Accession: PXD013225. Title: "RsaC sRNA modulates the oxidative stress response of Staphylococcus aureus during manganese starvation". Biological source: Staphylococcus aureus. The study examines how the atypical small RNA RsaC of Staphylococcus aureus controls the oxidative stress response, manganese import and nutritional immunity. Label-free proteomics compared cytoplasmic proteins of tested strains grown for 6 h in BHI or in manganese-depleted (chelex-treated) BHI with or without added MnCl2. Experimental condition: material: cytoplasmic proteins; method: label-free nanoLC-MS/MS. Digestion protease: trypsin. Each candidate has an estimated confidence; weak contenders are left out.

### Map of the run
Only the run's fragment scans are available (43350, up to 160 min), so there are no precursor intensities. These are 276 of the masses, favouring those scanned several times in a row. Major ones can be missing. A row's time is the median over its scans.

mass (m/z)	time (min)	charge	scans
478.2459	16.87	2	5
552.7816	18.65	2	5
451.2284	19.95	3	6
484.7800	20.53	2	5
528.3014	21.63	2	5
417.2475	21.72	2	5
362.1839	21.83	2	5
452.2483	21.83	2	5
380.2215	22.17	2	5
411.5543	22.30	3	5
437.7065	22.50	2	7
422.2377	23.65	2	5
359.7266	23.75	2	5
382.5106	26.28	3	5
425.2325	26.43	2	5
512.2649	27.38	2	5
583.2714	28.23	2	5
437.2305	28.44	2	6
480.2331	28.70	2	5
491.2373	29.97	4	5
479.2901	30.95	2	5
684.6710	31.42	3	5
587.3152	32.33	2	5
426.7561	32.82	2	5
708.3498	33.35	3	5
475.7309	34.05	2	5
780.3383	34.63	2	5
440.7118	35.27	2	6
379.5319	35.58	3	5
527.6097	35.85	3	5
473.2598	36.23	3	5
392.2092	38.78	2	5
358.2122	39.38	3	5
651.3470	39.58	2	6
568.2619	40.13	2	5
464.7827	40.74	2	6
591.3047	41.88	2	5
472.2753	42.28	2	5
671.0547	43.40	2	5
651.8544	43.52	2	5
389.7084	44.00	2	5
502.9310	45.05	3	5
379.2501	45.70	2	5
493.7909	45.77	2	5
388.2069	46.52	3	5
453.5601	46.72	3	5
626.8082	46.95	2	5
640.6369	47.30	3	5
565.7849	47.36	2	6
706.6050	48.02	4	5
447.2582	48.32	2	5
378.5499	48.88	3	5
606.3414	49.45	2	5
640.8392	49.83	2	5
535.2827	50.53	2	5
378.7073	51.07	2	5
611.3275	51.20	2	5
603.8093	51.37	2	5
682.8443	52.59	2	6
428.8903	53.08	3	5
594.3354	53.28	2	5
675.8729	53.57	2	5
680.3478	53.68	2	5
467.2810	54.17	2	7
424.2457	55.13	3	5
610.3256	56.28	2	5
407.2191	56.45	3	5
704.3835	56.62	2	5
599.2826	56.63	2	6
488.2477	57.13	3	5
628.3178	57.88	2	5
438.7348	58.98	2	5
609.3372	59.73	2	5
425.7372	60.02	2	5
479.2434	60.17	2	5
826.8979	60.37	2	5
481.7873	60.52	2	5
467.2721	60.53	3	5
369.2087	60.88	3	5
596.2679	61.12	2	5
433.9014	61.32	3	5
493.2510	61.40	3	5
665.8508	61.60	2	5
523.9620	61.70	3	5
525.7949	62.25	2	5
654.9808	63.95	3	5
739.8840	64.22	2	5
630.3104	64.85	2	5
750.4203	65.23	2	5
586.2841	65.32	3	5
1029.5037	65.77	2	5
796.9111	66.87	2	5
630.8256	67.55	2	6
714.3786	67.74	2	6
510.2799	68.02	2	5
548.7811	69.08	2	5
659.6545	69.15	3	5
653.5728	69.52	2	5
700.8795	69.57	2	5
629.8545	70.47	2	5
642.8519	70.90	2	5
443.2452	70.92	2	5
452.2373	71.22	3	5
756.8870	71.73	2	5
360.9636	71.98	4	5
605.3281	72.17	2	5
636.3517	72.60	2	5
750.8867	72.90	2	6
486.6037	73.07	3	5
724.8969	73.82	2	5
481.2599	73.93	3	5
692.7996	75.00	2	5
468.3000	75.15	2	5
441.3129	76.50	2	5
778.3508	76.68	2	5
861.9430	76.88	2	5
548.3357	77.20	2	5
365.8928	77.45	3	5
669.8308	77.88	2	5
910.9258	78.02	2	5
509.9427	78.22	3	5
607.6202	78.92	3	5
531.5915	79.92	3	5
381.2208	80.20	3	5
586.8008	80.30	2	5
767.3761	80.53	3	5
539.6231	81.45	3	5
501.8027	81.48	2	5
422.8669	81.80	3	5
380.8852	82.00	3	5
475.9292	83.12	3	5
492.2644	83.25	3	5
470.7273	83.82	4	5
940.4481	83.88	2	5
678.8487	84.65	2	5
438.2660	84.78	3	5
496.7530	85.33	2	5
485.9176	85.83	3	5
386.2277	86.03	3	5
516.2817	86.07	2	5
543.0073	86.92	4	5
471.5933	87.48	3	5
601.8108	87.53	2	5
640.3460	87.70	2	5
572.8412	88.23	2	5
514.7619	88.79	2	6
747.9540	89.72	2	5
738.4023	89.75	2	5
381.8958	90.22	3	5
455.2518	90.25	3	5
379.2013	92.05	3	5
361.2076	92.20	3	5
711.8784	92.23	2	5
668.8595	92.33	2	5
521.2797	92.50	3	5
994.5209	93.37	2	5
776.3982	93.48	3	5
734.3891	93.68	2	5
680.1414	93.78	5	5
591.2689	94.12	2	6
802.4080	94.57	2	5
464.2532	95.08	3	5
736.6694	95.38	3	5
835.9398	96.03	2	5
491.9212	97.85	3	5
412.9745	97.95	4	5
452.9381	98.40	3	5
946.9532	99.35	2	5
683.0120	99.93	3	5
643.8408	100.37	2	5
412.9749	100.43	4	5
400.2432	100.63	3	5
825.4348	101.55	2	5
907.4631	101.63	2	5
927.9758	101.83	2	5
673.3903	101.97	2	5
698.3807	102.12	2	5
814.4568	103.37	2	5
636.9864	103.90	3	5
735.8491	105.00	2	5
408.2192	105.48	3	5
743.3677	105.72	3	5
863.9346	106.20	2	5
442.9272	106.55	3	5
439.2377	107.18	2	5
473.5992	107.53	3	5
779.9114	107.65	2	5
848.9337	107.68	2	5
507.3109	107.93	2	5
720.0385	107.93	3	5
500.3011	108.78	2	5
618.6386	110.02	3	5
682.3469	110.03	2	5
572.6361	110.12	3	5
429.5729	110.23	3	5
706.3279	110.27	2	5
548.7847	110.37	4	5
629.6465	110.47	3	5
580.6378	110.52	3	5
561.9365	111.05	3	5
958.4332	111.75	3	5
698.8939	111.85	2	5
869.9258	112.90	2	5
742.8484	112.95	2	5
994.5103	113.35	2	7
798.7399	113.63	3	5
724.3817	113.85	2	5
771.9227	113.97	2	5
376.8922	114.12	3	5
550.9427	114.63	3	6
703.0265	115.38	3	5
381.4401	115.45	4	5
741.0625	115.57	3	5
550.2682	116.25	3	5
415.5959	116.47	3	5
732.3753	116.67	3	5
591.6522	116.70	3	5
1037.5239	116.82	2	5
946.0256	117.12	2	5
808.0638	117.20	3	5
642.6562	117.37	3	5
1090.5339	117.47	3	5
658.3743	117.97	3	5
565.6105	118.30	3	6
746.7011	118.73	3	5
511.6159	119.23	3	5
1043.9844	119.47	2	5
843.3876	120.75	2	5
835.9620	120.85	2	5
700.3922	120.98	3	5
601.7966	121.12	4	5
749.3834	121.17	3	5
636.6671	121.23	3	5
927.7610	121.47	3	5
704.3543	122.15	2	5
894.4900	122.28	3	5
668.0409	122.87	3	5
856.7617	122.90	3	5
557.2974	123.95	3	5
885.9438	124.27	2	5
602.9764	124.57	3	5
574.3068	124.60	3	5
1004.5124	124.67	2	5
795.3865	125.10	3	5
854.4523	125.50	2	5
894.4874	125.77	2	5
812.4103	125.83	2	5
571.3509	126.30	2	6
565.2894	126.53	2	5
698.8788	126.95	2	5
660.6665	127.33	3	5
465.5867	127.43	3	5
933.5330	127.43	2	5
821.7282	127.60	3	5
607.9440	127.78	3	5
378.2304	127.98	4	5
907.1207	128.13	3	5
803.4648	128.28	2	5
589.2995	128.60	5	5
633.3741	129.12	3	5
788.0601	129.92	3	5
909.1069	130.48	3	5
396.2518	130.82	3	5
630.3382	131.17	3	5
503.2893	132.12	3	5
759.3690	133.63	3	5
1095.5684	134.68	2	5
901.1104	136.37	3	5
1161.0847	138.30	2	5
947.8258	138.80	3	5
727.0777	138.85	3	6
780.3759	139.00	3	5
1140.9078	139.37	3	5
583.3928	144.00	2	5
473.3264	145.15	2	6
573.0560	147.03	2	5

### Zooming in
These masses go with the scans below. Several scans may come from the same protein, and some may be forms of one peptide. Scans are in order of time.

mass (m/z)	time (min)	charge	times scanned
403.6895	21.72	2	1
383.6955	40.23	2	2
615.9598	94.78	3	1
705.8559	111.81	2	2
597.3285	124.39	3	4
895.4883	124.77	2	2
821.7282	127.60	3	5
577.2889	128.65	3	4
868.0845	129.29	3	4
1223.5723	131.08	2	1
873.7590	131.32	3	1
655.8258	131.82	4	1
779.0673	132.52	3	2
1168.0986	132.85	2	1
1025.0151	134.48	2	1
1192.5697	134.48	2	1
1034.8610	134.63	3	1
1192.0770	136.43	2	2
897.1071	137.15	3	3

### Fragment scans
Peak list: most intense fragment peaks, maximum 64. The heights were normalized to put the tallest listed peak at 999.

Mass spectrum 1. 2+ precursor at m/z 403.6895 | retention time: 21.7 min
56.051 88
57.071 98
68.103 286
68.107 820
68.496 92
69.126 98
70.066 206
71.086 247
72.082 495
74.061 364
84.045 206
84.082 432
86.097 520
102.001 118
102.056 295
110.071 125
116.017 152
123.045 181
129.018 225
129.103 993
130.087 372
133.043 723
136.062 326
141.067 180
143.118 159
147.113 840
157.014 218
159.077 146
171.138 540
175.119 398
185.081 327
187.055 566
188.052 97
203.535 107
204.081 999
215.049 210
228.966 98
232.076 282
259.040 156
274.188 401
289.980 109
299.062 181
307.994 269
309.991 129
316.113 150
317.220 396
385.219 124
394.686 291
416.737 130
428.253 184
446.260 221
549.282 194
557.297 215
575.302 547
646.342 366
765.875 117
Peaks accounted for:
204.081: a2
129.103: y1-H2O
147.113: y1
133.043: a1
575.302: y5
86.097: immonium L/I
84.082: immonium K-NH3
317.220: y3
130.087: y1-NH3
646.342: y6
102.056: immonium E
394.686: prec-H2O^2
232.076: b2
446.260: y4
557.297: y5-H2O
84.045: immonium E-H2O
428.253: y4-H2O
316.113: int. EEG
Call: C[+57.0215]AEEGIK
Confidence in the match: high, 99%
Not ruled out: none in contention

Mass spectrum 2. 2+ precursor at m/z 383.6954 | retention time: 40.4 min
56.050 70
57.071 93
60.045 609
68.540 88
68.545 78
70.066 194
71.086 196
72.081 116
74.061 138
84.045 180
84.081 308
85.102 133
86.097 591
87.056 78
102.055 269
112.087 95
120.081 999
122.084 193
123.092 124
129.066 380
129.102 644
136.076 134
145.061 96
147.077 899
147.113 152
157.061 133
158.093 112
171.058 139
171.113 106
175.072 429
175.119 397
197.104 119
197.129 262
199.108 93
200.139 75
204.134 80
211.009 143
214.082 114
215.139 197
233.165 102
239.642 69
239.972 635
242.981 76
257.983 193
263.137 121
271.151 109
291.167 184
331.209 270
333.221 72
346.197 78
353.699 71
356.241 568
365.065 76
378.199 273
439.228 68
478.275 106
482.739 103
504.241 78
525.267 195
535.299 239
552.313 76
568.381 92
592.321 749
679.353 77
Peaks accounted for:
120.081: immonium F
147.077: a2
592.321: y6
60.045: a1
175.072: b2
175.119: y1
331.209: y3
535.299: y5
157.061: b2-H2O
72.081: immonium V
214.082: b3-H2O
158.093: y1-NH3
478.275: y4
112.087: immonium R-NH3
679.353: y7
239.642: y4^2
Call: SSGGFGVR
Confidence in the match: high, 99%
Not ruled out: none in contention

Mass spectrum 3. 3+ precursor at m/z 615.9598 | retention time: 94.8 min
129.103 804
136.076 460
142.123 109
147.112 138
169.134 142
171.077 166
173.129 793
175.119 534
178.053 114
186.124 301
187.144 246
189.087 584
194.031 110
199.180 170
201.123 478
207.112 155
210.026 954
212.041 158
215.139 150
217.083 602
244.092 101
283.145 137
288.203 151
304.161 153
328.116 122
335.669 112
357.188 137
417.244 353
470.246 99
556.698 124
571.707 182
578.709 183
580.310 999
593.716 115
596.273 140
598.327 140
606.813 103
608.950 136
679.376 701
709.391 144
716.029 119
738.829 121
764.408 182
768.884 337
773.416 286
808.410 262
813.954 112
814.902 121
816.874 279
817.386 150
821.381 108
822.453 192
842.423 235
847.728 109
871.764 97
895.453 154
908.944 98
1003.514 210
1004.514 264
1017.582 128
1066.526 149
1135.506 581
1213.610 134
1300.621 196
Peaks accounted for:
580.310: y4
679.376: y5
217.083: b2
189.087: a2
175.119: y1
136.076: immonium Y
417.244: y3
808.410: y6
1300.621: y11
895.453: y7
304.161: y2
1066.526: y9
814.902: y14^2
Call: SEAEKSFGNSEVYIER at M+1
Confidence in the match: high, 99%
Not ruled out: none in contention

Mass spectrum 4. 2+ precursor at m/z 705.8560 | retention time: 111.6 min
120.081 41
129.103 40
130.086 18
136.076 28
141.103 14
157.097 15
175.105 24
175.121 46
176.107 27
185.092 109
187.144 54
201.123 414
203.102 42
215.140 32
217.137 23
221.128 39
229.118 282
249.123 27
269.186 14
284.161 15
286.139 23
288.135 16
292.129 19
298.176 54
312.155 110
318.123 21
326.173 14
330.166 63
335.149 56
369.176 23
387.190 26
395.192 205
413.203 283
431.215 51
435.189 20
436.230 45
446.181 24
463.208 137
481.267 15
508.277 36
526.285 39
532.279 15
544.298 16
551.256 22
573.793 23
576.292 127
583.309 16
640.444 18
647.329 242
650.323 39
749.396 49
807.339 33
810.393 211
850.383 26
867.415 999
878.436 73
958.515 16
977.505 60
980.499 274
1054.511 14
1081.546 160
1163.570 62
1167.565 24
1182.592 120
Peaks accounted for:
867.415: y7
201.123: a2
413.203: b4-H2O
229.118: b2
980.499: y8
647.329: y5
810.393: y6
1081.546: y9
463.208: y3
576.292: y4
1182.592: y10
312.155: b3-H2O
185.092: int. TT-H2O
330.166: b3
335.149: y2
187.144: int. IT-CO
431.215: b4
175.121: y1
203.102: int. TT
526.285: b5-H2O
215.140: int. IT
136.076: immonium Y
850.383: y7-NH3
446.181: y3-NH3
318.123: y2-NH3
292.129: int. GYA
544.298: b5
583.309: b6-H2O
Call: DITTLGYAIQC[+57.0215]R
Confidence in the match: high, 99%
Not ruled out: none in contention
Likely interfering peptide: FTGEVEVVDGGFR [z=2] - b2 249.123, b4 435.189, y4 436.230, y5 551.256, y6 650.323, y7 749.396, y8 878.436, y9 977.505, y11 1163.570

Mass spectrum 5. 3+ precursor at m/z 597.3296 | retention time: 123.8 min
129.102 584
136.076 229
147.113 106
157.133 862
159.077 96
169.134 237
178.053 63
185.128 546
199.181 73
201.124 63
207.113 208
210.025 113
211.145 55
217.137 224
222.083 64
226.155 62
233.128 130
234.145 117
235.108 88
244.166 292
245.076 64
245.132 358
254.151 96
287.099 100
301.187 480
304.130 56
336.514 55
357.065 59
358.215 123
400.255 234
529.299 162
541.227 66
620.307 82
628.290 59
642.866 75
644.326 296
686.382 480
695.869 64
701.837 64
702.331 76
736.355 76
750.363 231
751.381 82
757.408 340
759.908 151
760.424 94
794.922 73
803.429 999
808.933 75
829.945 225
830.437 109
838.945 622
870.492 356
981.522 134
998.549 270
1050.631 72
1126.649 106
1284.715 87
Peaks accounted for:
803.429: y15^2
157.133: a2
838.945: y16^2
129.102: y1-H2O
185.128: b2
301.187: y3
686.382: y13^2
870.492: y8
757.408: y7
644.326: y6
244.166: y2
998.549: y9
400.255: y4
829.945: y16-H2O^2
207.113: int. SF-CO
529.299: y5
759.908: y14^2
981.522: y9-NH3
830.437: y16-NH3^2
147.113: y1
1126.649: y10
254.151: b3-H2O
159.077: int. AS
235.108: int. SF
1284.715: y12
642.866: y12^2
794.922: y15-NH3^2
245.076: int. DE
695.869: b13^2
226.155: y2-H2O
Call: IASFSGTKQLLDEVGPK
Confidence in the match: high, 99%
Not ruled out: none in contention

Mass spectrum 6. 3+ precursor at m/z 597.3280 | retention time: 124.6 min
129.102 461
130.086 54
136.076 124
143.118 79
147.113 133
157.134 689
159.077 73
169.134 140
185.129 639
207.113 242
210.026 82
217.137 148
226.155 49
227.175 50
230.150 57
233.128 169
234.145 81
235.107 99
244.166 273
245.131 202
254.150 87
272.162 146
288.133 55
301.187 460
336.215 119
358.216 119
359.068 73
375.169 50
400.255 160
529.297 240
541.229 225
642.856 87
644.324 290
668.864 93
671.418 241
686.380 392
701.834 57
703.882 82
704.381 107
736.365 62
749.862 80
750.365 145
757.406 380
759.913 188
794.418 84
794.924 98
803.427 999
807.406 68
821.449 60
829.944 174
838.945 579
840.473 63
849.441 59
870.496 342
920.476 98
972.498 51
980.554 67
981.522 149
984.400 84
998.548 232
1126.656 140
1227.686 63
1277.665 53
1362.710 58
Same precursor as scan 5. Recurring here: that scan's y8, y9, y10, y12^2, y13^2, y14^2, y15^2 and y16^2.
Peaks accounted for:
803.427: y15^2
157.134: a2
185.129: b2
838.945: y16^2
129.102: y1-H2O
301.187: y3
686.380: y13^2
757.406: y7
870.496: y8
644.324: y6
244.166: y2
207.113: int. SF-CO
529.297: y5
998.548: y9
759.913: y14^2
829.944: y16-H2O^2
400.255: y4
981.522: y9-NH3
272.162: b3
1126.656: y10
147.113: y1
235.107: int. SF
920.476: b9
794.924: y15-NH3^2
642.856: y12^2
254.150: b3-H2O
794.418: y15-H2O^2
159.077: int. AS
980.554: y9-H2O
1227.686: y11
230.150: int. TK
130.086: y1-NH3
227.175: int. LL
226.155: y2-H2O
Call: IASFSGTKQLLDEVGPK
Confidence in the match: high, 99%
Not ruled out: none in contention

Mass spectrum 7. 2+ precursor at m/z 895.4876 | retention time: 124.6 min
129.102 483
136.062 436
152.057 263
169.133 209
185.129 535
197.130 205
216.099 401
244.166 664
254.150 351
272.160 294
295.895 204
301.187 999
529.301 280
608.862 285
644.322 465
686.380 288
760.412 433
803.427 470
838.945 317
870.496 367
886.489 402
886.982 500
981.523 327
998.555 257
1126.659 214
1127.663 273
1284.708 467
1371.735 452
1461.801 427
Same neutral mass as scan 6, in a different charge state and at about the same time. Recurring here: that scan's y5, y6, y8, y9, y10, y13^2, y15^2 and y16^2.
Peaks accounted for:
301.187: y3
244.166: y2
185.129: b2
886.982: prec-NH3^2
129.102: y1-H2O
803.427: y15^2
1284.708: y12
644.322: y6
1371.735: y13
886.489: prec-H2O^2
870.496: y8
254.150: b3-H2O
981.523: y9-NH3
838.945: y16^2
272.160: b3
686.380: y13^2
529.301: y5
1127.663: y10 isotope
998.555: y9
1126.659: y10
Call: IASFSGTKQLLDEVGPK
Confidence in the match: high, 99%
Not ruled out: none in contention

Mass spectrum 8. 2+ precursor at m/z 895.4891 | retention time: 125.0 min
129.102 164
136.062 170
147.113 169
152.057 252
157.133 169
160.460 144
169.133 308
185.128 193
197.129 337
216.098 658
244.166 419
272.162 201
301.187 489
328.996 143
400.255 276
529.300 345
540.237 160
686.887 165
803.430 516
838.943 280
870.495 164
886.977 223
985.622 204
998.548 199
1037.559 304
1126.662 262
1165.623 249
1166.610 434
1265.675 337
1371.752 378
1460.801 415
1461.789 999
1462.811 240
The same neutral mass as scan 6, in a different charge state and at about the same time. The peaks in common include scan 6's y3, y4, y5, y8, y9, y10, y15^2 and y16^2.
Peaks accounted for:
803.430: y15^2
301.187: y3
244.166: y2
1371.752: y13
529.300: y5
838.943: y16^2
400.255: y4
1126.662: y10
886.977: prec-NH3^2
272.162: b3
998.548: y9
185.128: b2
147.113: y1
157.133: a2
870.495: y8
129.102: y1-H2O
Call: IASFSGTKQLLDEVGPK
Confidence in the match: high, 99%
Not ruled out: none in contention

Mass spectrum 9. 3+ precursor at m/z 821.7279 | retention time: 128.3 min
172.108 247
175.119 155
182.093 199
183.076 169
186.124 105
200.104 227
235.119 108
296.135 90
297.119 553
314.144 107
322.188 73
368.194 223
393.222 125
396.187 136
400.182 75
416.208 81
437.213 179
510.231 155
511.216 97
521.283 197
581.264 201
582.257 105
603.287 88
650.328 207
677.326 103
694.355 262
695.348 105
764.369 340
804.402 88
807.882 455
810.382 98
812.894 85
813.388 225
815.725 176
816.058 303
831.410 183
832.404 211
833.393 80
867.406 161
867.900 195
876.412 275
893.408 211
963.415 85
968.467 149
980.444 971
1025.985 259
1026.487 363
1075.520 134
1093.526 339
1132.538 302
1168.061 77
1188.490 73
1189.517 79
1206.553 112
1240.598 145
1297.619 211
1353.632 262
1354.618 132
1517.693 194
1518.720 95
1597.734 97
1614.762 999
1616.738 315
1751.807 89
Peaks accounted for:
1614.762: y14
980.444: y8
297.119: b3-NH3
807.882: y14^2
1026.487: y18^2 isotope
764.369: y6
1093.526: y9
816.058: prec-NH3^3
1132.538: y20^2
876.412: y15^2
694.355: b7-H2O
1353.632: b13-NH3
1025.985: y18^2
172.108: a2
200.104: b2
893.408: y7
1297.619: y11
832.404: b8-NH3
650.328: y5
581.264: b6-H2O
182.093: b2-H2O
521.283: y4
867.900: y15-NH3^2
1517.693: y13
831.410: b8-H2O
437.213: int. DAIH
815.725: prec-H2O^3
183.076: b2-NH3
867.406: y15-H2O^2
175.119: y1
510.231: b5-H2O
968.467: y17^2
1240.598: y10
396.187: b4-NH3
1075.520: y19^2
393.222: y3
1206.553: b12-NH3
235.119: int. HP
314.144: b3
582.257: b6-NH3
511.216: b5-NH3
1597.734: y14-NH3
296.135: b3-H2O
1751.807: y15
603.287: b12-H2O^2
963.415: y8-NH3
416.208: b8-H2O^2
1168.061: y21^2
400.182: int. ANVD
322.188: int. AIH
Call: QANVDAIHPGYGFLSENEQFAR
Confidence in the match: high, 99%
Not ruled out: none in contention

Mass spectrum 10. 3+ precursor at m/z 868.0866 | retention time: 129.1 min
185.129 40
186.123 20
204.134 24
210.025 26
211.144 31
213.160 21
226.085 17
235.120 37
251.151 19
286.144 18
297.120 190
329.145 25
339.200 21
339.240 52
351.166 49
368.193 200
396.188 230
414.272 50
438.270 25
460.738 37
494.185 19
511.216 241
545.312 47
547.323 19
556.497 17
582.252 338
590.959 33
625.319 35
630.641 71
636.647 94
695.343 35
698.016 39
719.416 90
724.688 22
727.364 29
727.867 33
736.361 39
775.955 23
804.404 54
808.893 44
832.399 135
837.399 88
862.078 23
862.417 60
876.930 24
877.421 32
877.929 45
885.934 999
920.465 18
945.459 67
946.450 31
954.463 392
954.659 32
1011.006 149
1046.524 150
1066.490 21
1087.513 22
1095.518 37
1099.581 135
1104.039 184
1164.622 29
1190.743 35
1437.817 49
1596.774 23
Peaks accounted for:
885.934: y15^2
954.463: y16^2
582.252: b6
511.216: b5
396.188: b4
368.193: a4
297.120: b3
1104.039: y19^2
1046.524: y18^2
1011.006: y17^2
832.399: b8
945.459: y16-H2O^2
862.417: prec-NH3^3
804.404: a8
877.929: y15-NH3^2 isotope
808.893: y13^2
185.129: int. AI
235.120: int. HP
1095.518: y19-NH3^2
460.738: y7^2
695.343: b7
625.319: y10^2
727.867: y12^2 isotope
877.421: y15-NH3^2
727.364: y12^2
329.145: int. NVD
876.930: y15-H2O^2
862.078: prec-H2O^3
339.200: y5^2
251.151: int. IH
494.185: b5-NH3
920.465: y7
Call: [-17.0265]-QANVDAIHPGYGFLSENEQFARR
Confidence in the match: high, 99%
Not ruled out: none in contention

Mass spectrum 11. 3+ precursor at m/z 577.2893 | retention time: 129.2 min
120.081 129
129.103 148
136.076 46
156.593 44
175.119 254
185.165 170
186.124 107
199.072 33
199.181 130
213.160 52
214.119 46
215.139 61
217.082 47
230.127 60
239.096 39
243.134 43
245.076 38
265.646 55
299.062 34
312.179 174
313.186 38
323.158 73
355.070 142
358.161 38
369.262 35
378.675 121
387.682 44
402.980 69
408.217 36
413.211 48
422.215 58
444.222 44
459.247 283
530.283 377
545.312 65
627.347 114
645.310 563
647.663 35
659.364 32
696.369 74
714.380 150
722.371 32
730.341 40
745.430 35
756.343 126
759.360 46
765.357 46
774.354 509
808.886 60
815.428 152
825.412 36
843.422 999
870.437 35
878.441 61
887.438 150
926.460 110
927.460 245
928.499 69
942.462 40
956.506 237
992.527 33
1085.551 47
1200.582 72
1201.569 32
Peaks accounted for:
843.422: b7
645.310: y5
774.354: y6
530.283: y4
459.247: y3
175.119: y1
956.506: b8
312.179: y2
185.165: a2
815.428: a7
714.380: b6
887.438: y7
120.081: immonium F
756.343: y6-H2O
378.675: y6-H2O^2
627.347: b5
696.369: b6-H2O
323.158: y5^2
1200.582: b10
215.139: int. EL-CO
808.886: y13^2
230.127: y3^2
422.215: b7^2
265.646: y4^2
213.160: b2
413.211: b7-H2O^2
217.082: int. ES
1085.551: b9
759.360: y12^2
387.682: y6^2
156.593: y2^2
444.222: y7^2
243.134: int. EL
358.161: int. LED
245.076: int. ED
825.412: b7-H2O
369.262: b3
199.072: int. ES-H2O
Call: IVREESELEDAFHR
Confidence in the match: high, 99%
Not ruled out: none in contention

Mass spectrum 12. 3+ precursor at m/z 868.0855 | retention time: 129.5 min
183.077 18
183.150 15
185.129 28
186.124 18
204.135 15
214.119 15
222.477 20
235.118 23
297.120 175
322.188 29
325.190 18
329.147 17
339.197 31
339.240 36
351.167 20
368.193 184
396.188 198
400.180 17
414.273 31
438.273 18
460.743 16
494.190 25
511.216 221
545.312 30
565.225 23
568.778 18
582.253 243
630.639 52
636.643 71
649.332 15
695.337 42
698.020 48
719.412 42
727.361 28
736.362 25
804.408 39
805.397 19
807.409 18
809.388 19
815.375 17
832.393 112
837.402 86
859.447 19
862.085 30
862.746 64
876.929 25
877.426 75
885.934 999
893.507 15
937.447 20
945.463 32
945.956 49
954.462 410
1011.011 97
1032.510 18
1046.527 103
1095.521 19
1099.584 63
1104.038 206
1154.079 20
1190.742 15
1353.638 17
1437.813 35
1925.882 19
The same precursor as scan 10 and at about the same time. The peaks in common include scan 10's y5^2, y7^2, y12^2, y15^2, y16^2, y17^2, y18^2 and y19^2.
Peaks accounted for:
885.934: y15^2
954.462: y16^2
582.253: b6
511.216: b5
1104.038: y19^2
396.188: b4
368.193: a4
297.120: b3
832.393: b8
1046.527: y18^2
1011.011: y17^2
837.402: y14^2
877.426: y15-NH3^2
945.956: y16-NH3^2
695.337: b7
945.463: y16-H2O^2
339.197: y5^2
862.085: prec-H2O^3
322.188: int. AIH
185.129: int. AI
727.361: y12^2
876.929: y15-H2O^2
494.190: b5-NH3
235.118: int. HP
565.225: b6-NH3
1095.521: y19-NH3^2
1925.882: b18
568.778: y9^2
183.077: b2
186.124: int. NV-CO
329.147: int. NVD
400.180: int. ANVD
1353.638: b13
815.375: b8-NH3
460.743: y7^2
214.119: int. NV
Call: [-17.0265]-QANVDAIHPGYGFLSENEQFARR
Confidence in the match: high, 99%
Not ruled out: none in contention

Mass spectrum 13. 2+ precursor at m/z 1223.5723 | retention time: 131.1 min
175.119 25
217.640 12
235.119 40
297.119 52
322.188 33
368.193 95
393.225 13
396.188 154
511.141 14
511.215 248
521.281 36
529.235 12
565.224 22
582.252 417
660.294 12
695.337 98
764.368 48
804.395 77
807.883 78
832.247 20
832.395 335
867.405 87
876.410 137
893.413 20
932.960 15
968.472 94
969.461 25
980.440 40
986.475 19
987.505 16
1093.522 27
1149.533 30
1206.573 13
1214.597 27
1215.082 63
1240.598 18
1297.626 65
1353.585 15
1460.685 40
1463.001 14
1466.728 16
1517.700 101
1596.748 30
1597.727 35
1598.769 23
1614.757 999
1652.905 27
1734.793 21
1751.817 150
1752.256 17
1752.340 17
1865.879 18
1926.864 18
Relative to scan 9, this peptide measures about 17.03 Da lighter. Shared peaks include that scan's y10, y11, y13, y14, y14^2, y15, y15^2 and y17^2. Moved by the same mass: that scan's b3 to 297.119.
Peaks accounted for:
1614.757: y14
582.252: b6
832.395: b8
511.215: b5
396.188: b4
1751.817: y15
876.410: y15^2
1517.700: y13
695.337: b7
368.193: a4
968.472: y17^2
867.405: y15-H2O^2
807.883: y14^2
804.395: a8
1297.626: y11
297.119: b3
764.368: y6
235.119: int. HP
980.440: y8
1460.685: y12
521.281: y4
1597.727: y14-NH3
322.188: int. AIH
1596.748: y14-H2O
1149.533: b11
1093.522: y9
175.119: y1
565.224: b6-NH3
1734.793: y15-NH3
893.413: y7
986.475: b10
1240.598: y10
932.960: y16^2
393.225: y3
Call: [-17.0265]-QANVDAIHPGYGFLSENEQFAR
Confidence in the match: high, 99%
Not ruled out: none in contention

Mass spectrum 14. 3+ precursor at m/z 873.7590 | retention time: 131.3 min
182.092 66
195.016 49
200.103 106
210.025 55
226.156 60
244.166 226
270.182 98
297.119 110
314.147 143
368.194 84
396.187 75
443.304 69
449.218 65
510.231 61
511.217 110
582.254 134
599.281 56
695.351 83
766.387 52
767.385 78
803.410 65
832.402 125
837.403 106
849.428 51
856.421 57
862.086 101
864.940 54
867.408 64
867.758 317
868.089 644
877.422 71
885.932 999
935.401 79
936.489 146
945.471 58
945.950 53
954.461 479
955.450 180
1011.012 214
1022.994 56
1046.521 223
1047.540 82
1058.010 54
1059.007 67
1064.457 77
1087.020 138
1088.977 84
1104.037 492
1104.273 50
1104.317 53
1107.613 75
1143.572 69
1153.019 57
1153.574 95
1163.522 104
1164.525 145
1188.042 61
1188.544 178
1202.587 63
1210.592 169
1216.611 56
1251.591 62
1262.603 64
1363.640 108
Relative to scan 10, the neutral mass is about 17.02 Da heavier. Shared peaks include that scan's y15^2, y16^2, y17^2, y18^2 and y19^2. Shifted by that mass: that scan's b6 to 599.281, b8 to 849.428.
Peaks accounted for:
885.932: y15^2
868.089: prec-NH3^3
1104.037: y19^2
954.461: y16^2
867.758: prec-H2O^3
1046.521: y18^2
1011.012: y17^2
1210.592: y21^2
314.147: b3
582.254: b6-NH3
832.402: b8-NH3
297.119: b3-NH3
511.217: b5-NH3
200.103: b2
837.403: y14^2
1153.574: y20^2
396.187: b4-NH3
877.422: y15-NH3^2
182.092: b2-H2O
510.231: b5-H2O
599.281: b6
945.950: y16-NH3^2
849.428: b8
Call: QANVDAIHPGYGFLSENEQFARR
Confidence in the match: fairly high, 90%
Not ruled out: none in contention

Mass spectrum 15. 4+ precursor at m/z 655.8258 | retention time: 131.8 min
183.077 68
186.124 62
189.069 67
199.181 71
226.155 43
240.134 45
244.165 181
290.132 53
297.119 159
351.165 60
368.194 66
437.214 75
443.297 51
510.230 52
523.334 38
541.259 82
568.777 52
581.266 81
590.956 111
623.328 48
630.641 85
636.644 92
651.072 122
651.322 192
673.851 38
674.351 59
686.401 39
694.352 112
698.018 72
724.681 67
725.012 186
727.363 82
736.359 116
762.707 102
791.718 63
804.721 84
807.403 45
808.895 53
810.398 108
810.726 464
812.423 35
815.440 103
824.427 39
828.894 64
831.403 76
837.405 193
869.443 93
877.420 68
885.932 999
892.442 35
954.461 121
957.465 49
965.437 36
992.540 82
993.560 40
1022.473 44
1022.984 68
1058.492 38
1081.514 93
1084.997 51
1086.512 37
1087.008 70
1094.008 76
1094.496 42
Peaks accounted for:
885.932: y15^2
837.405: y14^2
651.322: prec-NH3^4
297.119: b3-NH3
651.072: prec-H2O^4
954.461: y16^2
736.359: y19^3
694.352: b7-H2O
590.956: y15^3
636.644: y16^3
727.363: y12^2
581.266: b6-H2O
437.214: int. DAIH
698.018: y18^3
183.077: b2-NH3
877.420: y15-NH3^2
828.894: y14-NH3^2
808.895: y13^2
568.777: y9^2
510.230: b5-H2O
807.403: y21^3
Call: QANVDAIHPGYGFLSENEQFARR at M+1
Confidence in the match: fairly high, 90%
Not ruled out: none in contention

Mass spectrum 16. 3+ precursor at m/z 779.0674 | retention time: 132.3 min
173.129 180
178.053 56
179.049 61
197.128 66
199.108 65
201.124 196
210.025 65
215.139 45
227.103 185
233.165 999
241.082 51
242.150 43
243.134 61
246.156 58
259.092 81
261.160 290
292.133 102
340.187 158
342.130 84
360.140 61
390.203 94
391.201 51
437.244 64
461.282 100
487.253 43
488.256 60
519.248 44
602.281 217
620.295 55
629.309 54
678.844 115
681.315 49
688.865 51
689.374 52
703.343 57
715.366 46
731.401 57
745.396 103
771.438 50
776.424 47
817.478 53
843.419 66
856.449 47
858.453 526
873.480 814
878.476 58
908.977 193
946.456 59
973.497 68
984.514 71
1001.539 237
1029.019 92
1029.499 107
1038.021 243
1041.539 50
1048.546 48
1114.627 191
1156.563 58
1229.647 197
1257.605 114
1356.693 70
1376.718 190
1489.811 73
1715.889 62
Peaks accounted for:
233.165: a2
873.480: y8
858.453: y15^2
261.160: b2
1038.021: y18^2
1001.539: y9
602.281: b5-H2O
1229.647: y11
201.124: int. SL
908.977: y16^2
1114.627: y10
1376.718: y12
227.103: int. PE
173.129: int. SL-CO
340.187: int. PEL
1029.499: y18-NH3^2
745.396: y13^2
461.282: y4
390.203: b3
1029.019: y18-H2O^2
342.130: int. EET-H2O
259.092: int. EE
1489.811: y13
984.514: y9-NH3
973.497: y17^2
199.108: int. TP
437.244: y8^2
1715.889: y15
243.134: int. IE
360.140: int. EET
620.295: b5
688.865: y12^2
241.082: int. EE-H2O
776.424: y7
856.449: y8-NH3
715.366: int. PELFDI
215.139: int. IE-CO
519.248: b4
242.150: int. IQ
487.253: int. PELF
Call: FIEETPELFDIQPSLDRGTK
Confidence in the match: high, 99%
Not ruled out: none in contention

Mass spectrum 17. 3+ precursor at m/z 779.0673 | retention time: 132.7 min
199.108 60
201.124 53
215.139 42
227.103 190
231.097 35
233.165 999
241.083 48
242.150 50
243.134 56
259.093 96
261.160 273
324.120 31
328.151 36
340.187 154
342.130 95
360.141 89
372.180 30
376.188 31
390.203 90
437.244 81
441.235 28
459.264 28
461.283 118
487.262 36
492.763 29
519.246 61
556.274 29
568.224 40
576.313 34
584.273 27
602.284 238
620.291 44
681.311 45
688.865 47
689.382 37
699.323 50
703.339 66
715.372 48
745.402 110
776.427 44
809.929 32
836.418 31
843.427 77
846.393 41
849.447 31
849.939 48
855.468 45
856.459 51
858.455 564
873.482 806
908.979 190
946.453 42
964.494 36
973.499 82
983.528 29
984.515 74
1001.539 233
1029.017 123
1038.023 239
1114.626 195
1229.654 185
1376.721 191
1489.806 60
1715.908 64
The same precursor as scan 16 and at about the same time. Shared peaks include that scan's y12^2, y13, y13^2, y15, y15^2, y16^2, y17^2 and y18^2.
Peaks accounted for:
233.165: a2
873.482: y8
858.455: y15^2
261.160: b2
1038.023: y18^2
602.284: b5-H2O
1001.539: y9
1114.626: y10
1376.721: y12
908.979: y16^2
227.103: int. PE
1229.654: y11
340.187: int. PEL
1029.017: y18-H2O^2
461.283: y4
745.402: y13^2
259.093: int. EE
342.130: int. EET-H2O
390.203: b3
360.141: int. EET
973.499: y17^2
437.244: y8^2
984.515: y9-NH3
1715.908: y15
519.246: b4
1489.806: y13
199.108: int. TP
243.134: int. IE
201.124: int. SL
856.459: y8-NH3
242.150: int. IQ
715.372: int. PELFDI
241.083: int. EE-H2O
849.939: y15-NH3^2
688.865: y12^2
855.468: y8-H2O
620.291: b5
776.427: y7
215.139: int. IE-CO
846.393: b7
328.151: int. ETP
964.494: y17-H2O^2
231.097: int. ET
576.313: y5
809.929: y14^2
376.188: int. LFD
849.447: y15-H2O^2
372.180: int. IEE
983.528: y9-H2O
492.763: y9-NH3^2
441.235: int. TPEL
Call: FIEETPELFDIQPSLDRGTK
Confidence in the match: high, 99%
Not ruled out: none in contention

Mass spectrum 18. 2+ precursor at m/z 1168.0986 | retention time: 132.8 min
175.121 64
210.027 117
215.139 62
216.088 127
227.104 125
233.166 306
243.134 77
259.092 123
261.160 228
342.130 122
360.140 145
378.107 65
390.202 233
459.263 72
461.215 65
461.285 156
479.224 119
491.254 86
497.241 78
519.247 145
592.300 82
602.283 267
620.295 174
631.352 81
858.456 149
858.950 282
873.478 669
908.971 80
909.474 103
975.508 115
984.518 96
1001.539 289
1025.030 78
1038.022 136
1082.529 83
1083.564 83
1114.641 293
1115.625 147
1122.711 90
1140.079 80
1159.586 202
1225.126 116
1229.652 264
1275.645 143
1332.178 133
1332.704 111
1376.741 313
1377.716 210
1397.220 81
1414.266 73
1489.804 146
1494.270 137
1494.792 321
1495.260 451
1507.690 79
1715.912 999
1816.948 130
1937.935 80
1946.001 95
The same neutral mass as scan 16, at another charge. Recurring here: scan 16's y8, y9, y11, y13, y15, y15^2, y16^2 and y18^2.
Peaks accounted for:
1715.912: y15
873.478: y8
233.166: a2
1001.539: y9
858.950: y15^2 isotope
602.283: b5-H2O
1229.652: y11
390.202: b3
261.160: b2
1159.586: prec-NH3^2
620.295: b5
461.285: y4
858.456: y15^2
1489.804: y13
360.140: int. EET
519.247: b4
1038.022: y18^2
1816.948: y16
227.104: int. PE
259.092: int. EE
342.130: int. EET-H2O
909.474: y16^2 isotope
984.518: y9-NH3
1946.001: y17
491.254: a4
592.300: a5
908.971: y16^2
243.134: int. IE
215.139: int. IE-CO
Call: FIEETPELFDIQPSLDRGTK
Confidence in the match: high, 99%
Not ruled out: none in contention

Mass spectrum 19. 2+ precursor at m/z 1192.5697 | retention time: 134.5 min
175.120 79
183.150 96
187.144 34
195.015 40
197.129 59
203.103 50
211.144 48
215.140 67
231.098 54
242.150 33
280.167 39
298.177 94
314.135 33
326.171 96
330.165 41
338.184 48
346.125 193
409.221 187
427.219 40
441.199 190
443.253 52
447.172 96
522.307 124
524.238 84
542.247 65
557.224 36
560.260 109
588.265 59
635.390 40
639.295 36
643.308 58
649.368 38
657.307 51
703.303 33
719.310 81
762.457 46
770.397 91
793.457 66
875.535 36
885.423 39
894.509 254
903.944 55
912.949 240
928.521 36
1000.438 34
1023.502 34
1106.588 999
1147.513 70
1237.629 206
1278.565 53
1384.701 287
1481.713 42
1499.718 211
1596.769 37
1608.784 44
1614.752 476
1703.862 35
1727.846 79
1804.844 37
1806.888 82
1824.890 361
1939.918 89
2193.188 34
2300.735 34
Peaks accounted for:
1106.588: y10
1614.752: y14
1824.890: y16
1384.701: y12
894.509: y8
912.949: y16^2
1499.718: y13
1237.629: y11
346.125: int. TED
441.199: int. DPLN[+0.9840]
409.221: y3
522.307: y4
560.260: b5
183.150: int. PL-CO
447.172: int. TTED
326.171: int. DPL
298.177: b3-H2O
770.397: b7
1939.918: y17
1806.888: y16-H2O
719.310: int. PLN[+0.9840]DFM
1727.846: y15
175.120: y1
1147.513: b10
215.140: b2
793.457: y7
542.247: b5-H2O
197.129: b2-H2O
588.265: int. PLN[+0.9840]DF
903.944: y16-H2O^2
231.098: int. TE
1278.565: b11
657.307: b6
203.103: int. TT
211.144: int. PL
338.184: y2
1481.713: y13-H2O
635.390: y5
427.219: b4-H2O
885.423: b8
639.295: b6-H2O
187.144: a2
314.135: int. PDT
Call: ITTEDPLN[+0.9840]DFMPDTGTIIAYR
Confidence in the match: high, 99%
Not ruled out: none in contention

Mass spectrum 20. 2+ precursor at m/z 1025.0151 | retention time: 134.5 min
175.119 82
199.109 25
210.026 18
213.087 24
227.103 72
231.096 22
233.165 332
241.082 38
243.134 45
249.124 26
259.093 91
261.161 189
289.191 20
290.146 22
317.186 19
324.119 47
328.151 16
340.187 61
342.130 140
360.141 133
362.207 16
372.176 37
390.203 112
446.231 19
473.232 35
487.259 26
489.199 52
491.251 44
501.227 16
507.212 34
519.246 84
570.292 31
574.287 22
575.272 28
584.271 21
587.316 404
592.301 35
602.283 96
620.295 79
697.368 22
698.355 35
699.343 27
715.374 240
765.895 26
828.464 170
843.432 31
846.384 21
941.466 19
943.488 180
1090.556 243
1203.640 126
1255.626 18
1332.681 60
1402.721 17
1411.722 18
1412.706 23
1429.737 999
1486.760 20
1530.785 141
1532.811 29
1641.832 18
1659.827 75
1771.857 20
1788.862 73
Compared with scan 17, this peptide measures about 286.16 Da lighter. Recurring here: that scan's b2, b3, b4, b5 and b7. Shifted by that mass: scan 17's y4 to 175.119 (y1 here), y5 to 290.146 (y2 here), y8 to 587.316 (y5 here), y9 to 715.374 (y6 here), y10 to 828.464 (y7 here).
Peaks accounted for:
1429.737: y12
587.316: y5
233.165: a2
1090.556: y9
715.374: y6
261.161: b2
943.488: y8
828.464: y7
1530.785: y13
342.130: int. EET-H2O
360.141: int. EET
1203.640: y10
390.203: b3
602.283: b5-H2O
259.093: int. EE
519.246: b4
175.119: y1
620.295: b5
1659.827: y14
1788.862: y15
227.103: int. PE
340.187: int. PEL
1332.681: y11
243.134: int. IE
491.251: a4
241.082: int. EE-H2O
372.176: int. IEE
698.355: y6-NH3
473.232: y4-NH3
592.301: a5
570.292: y5-NH3
699.343: b6-H2O
487.259: int. PELF
765.895: y13^2
199.109: int. TP
213.087: int. ET-H2O
1412.706: y12-NH3
697.368: y6-H2O
290.146: y2
231.096: int. ET
846.384: b7
1771.857: y15-NH3
941.466: b8-H2O
1411.722: y12-H2O
328.151: int. ETP
362.207: a3
Call: FIEETPELFDIQPSLDR
Confidence in the match: high, 99%
Not ruled out: none in contention

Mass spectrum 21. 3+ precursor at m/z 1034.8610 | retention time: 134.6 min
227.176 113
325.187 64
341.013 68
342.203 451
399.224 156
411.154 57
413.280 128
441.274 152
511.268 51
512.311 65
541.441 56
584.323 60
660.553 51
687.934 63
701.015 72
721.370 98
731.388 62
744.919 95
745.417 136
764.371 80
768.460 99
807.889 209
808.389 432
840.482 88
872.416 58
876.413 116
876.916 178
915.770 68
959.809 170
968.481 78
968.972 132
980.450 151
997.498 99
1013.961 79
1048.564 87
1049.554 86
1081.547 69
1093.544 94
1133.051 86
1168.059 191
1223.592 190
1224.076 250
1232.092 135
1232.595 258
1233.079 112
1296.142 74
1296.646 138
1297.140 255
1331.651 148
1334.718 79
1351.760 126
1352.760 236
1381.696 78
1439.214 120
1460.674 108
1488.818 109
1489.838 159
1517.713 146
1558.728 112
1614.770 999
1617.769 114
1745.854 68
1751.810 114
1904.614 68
Compared with scan 9, this peptide measures about 639.40 Da heavier. The peaks in common include that scan's y9, y13, y14, y14^2, y15, y15^2, y17^2 and y21^2.
Peaks accounted for:
1614.770: y14
342.203: b3
1232.595: y22^2 isotope
1297.140: y23^2 2nd isotope
807.889: y14^2
1168.059: y21^2
1223.592: y10-NH3
876.916: y15^2 isotope
399.224: int. IDVA
441.274: b4
980.450: y8
1331.651: y24^2
1517.713: y13
1296.646: y23^2 isotope
745.417: b14^2 isotope
1232.092: y22^2
413.280: a4
1351.760: b13
876.413: y15^2
1751.810: y15
227.176: b2
1488.818: b14
1460.674: y12
768.460: b7
744.919: b14^2
1093.544: y9
764.371: y6
1334.718: b13-NH3
968.481: y17^2
1296.142: y23^2
512.311: b5
584.323: b11^2
Call: IIDVAKQANVDAIHPGYGFLSENEQFAR
Confidence in the match: high, 99%
Not ruled out: none in contention

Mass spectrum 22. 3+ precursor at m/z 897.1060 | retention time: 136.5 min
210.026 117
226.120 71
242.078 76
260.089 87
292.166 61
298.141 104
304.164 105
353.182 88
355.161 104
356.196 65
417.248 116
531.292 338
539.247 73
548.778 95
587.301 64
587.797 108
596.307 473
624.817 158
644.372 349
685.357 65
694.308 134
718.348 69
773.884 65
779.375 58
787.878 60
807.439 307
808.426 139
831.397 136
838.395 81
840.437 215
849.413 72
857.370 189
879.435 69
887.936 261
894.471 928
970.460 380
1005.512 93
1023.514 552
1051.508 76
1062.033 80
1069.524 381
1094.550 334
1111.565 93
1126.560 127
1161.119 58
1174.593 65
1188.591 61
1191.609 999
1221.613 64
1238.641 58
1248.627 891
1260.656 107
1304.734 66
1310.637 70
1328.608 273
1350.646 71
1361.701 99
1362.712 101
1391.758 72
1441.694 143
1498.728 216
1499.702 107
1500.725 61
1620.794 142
Peaks accounted for:
1191.609: y10
894.471: y7
1248.627: y11
1023.514: y8
596.307: y10^2
1069.524: b9
970.460: b8
644.372: y5
531.292: y4
1094.550: y9
807.439: y6
1328.608: b12
857.370: b7
624.817: y11^2
1441.694: b13
1620.794: y15
694.308: b6
417.248: y3
587.797: y10-NH3^2
304.164: y2
298.141: int. PAE
355.161: int. GPAE
1362.712: y12 isotope
1361.701: y12
1005.512: y8-H2O
260.089: int. GSD
242.078: int. GSD-H2O
1051.508: b9-H2O
226.120: int. GPA
773.884: y14-NH3^2
587.301: y10-H2O^2
292.166: b2
Call: YKADESYLVGSDLGPAESYLNIER
Confidence in the match: high, 99%
Not ruled out: none in contention

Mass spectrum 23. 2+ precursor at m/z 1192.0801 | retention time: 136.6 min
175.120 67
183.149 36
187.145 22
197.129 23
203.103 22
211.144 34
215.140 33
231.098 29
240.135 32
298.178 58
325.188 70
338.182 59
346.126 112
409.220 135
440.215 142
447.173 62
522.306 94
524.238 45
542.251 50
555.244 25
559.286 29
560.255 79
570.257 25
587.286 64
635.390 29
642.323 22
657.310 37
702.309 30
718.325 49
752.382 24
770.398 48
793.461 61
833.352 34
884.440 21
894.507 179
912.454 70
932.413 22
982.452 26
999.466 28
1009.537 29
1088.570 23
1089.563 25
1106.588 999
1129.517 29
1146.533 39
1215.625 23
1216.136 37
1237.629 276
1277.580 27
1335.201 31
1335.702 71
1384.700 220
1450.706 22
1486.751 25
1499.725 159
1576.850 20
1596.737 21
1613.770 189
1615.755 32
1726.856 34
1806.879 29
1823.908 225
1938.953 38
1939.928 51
Against scan 19, the neutral mass is about 0.98 Da lighter. Shared peaks include that scan's y4, y5, y7, y8, y10, y11, y12 and y13. Moved by the same mass: that scan's b8 to 884.440, b10 to 1146.533, b11 to 1277.580, y14 to 1613.770, y15 to 1726.856.
Peaks accounted for:
1106.588: y10
1237.629: y11
1823.908: y16
1384.700: y12
1613.770: y14
894.507: y8
1499.725: y13
440.215: int. DPLN
409.220: y3
346.126: int. TED
522.306: y4
560.255: b5
912.454: y16^2
325.188: int. PLN
175.120: y1
587.286: int. PLNDF
447.173: int. TTED
793.461: y7
338.182: y2
298.178: b3-H2O
542.251: b5-H2O
718.325: int. PLNDFM
770.398: b7
1146.533: b10
657.310: b6
183.149: int. PL-CO
1726.856: y15
211.144: int. PL
215.140: b2
635.390: y5
1129.517: b10-NH3
1009.537: y9
231.098: int. TE
1806.879: y16-NH3
999.466: b9
1277.580: b11
1089.563: y10-NH3
752.382: b7-H2O
1088.570: y10-H2O
197.129: b2-H2O
187.145: a2
203.103: int. TT
1596.737: y14-NH3
884.440: b8
Call: ITTEDPLNDFMPDTGTIIAYR
Confidence in the match: high, 99%
Not ruled out: none in contention

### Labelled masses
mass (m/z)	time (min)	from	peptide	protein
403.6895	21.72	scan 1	C[+57.0215]AEEGIK	pycA
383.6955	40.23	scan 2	SSGGFGVR	pycA
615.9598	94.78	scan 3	SEAEKSFGNSEVYIER at M+1	pycA
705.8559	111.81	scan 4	DITTLGYAIQC[+57.0215]R	pycA
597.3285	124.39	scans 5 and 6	IASFSGTKQLLDEVGPK	pycA
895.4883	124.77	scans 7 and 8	IASFSGTKQLLDEVGPK	pycA
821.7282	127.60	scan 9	QANVDAIHPGYGFLSENEQFAR	pycA
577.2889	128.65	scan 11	IVREESELEDAFHR	pycA
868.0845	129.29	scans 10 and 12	[-17.0265]-QANVDAIHPGYGFLSENEQFARR	pycA
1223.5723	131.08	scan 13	[-17.0265]-QANVDAIHPGYGFLSENEQFAR	pycA
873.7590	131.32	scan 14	QANVDAIHPGYGFLSENEQFARR	pycA
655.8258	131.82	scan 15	QANVDAIHPGYGFLSENEQFARR at M+1	pycA
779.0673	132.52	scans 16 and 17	FIEETPELFDIQPSLDRGTK	pycA
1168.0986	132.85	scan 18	FIEETPELFDIQPSLDRGTK	pycA
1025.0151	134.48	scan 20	FIEETPELFDIQPSLDR	pycA
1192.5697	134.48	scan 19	ITTEDPLN[+0.9840]DFMPDTGTIIAYR	pycA
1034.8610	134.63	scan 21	IIDVAKQANVDAIHPGYGFLSENEQFAR	pycA
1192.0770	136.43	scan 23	ITTEDPLNDFMPDTGTIIAYR	pycA
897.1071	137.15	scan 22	YKADESYLVGSDLGPAESYLNIER	pycA

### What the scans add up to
- Scans 1, 2, 3, 4, 5, 6, 7, 8, 9, 10, 11, 12, 13, 14, 15, 16, 17, 18, 19, 20, 21, 22 and 23: 13 peptides of Pyruvate carboxylase (pycA, A0A0H3JRU9). These scans cover residues 45-104, 173-186, 189-204, 335-375, 449-468 and 505-521 of its 1150 residues.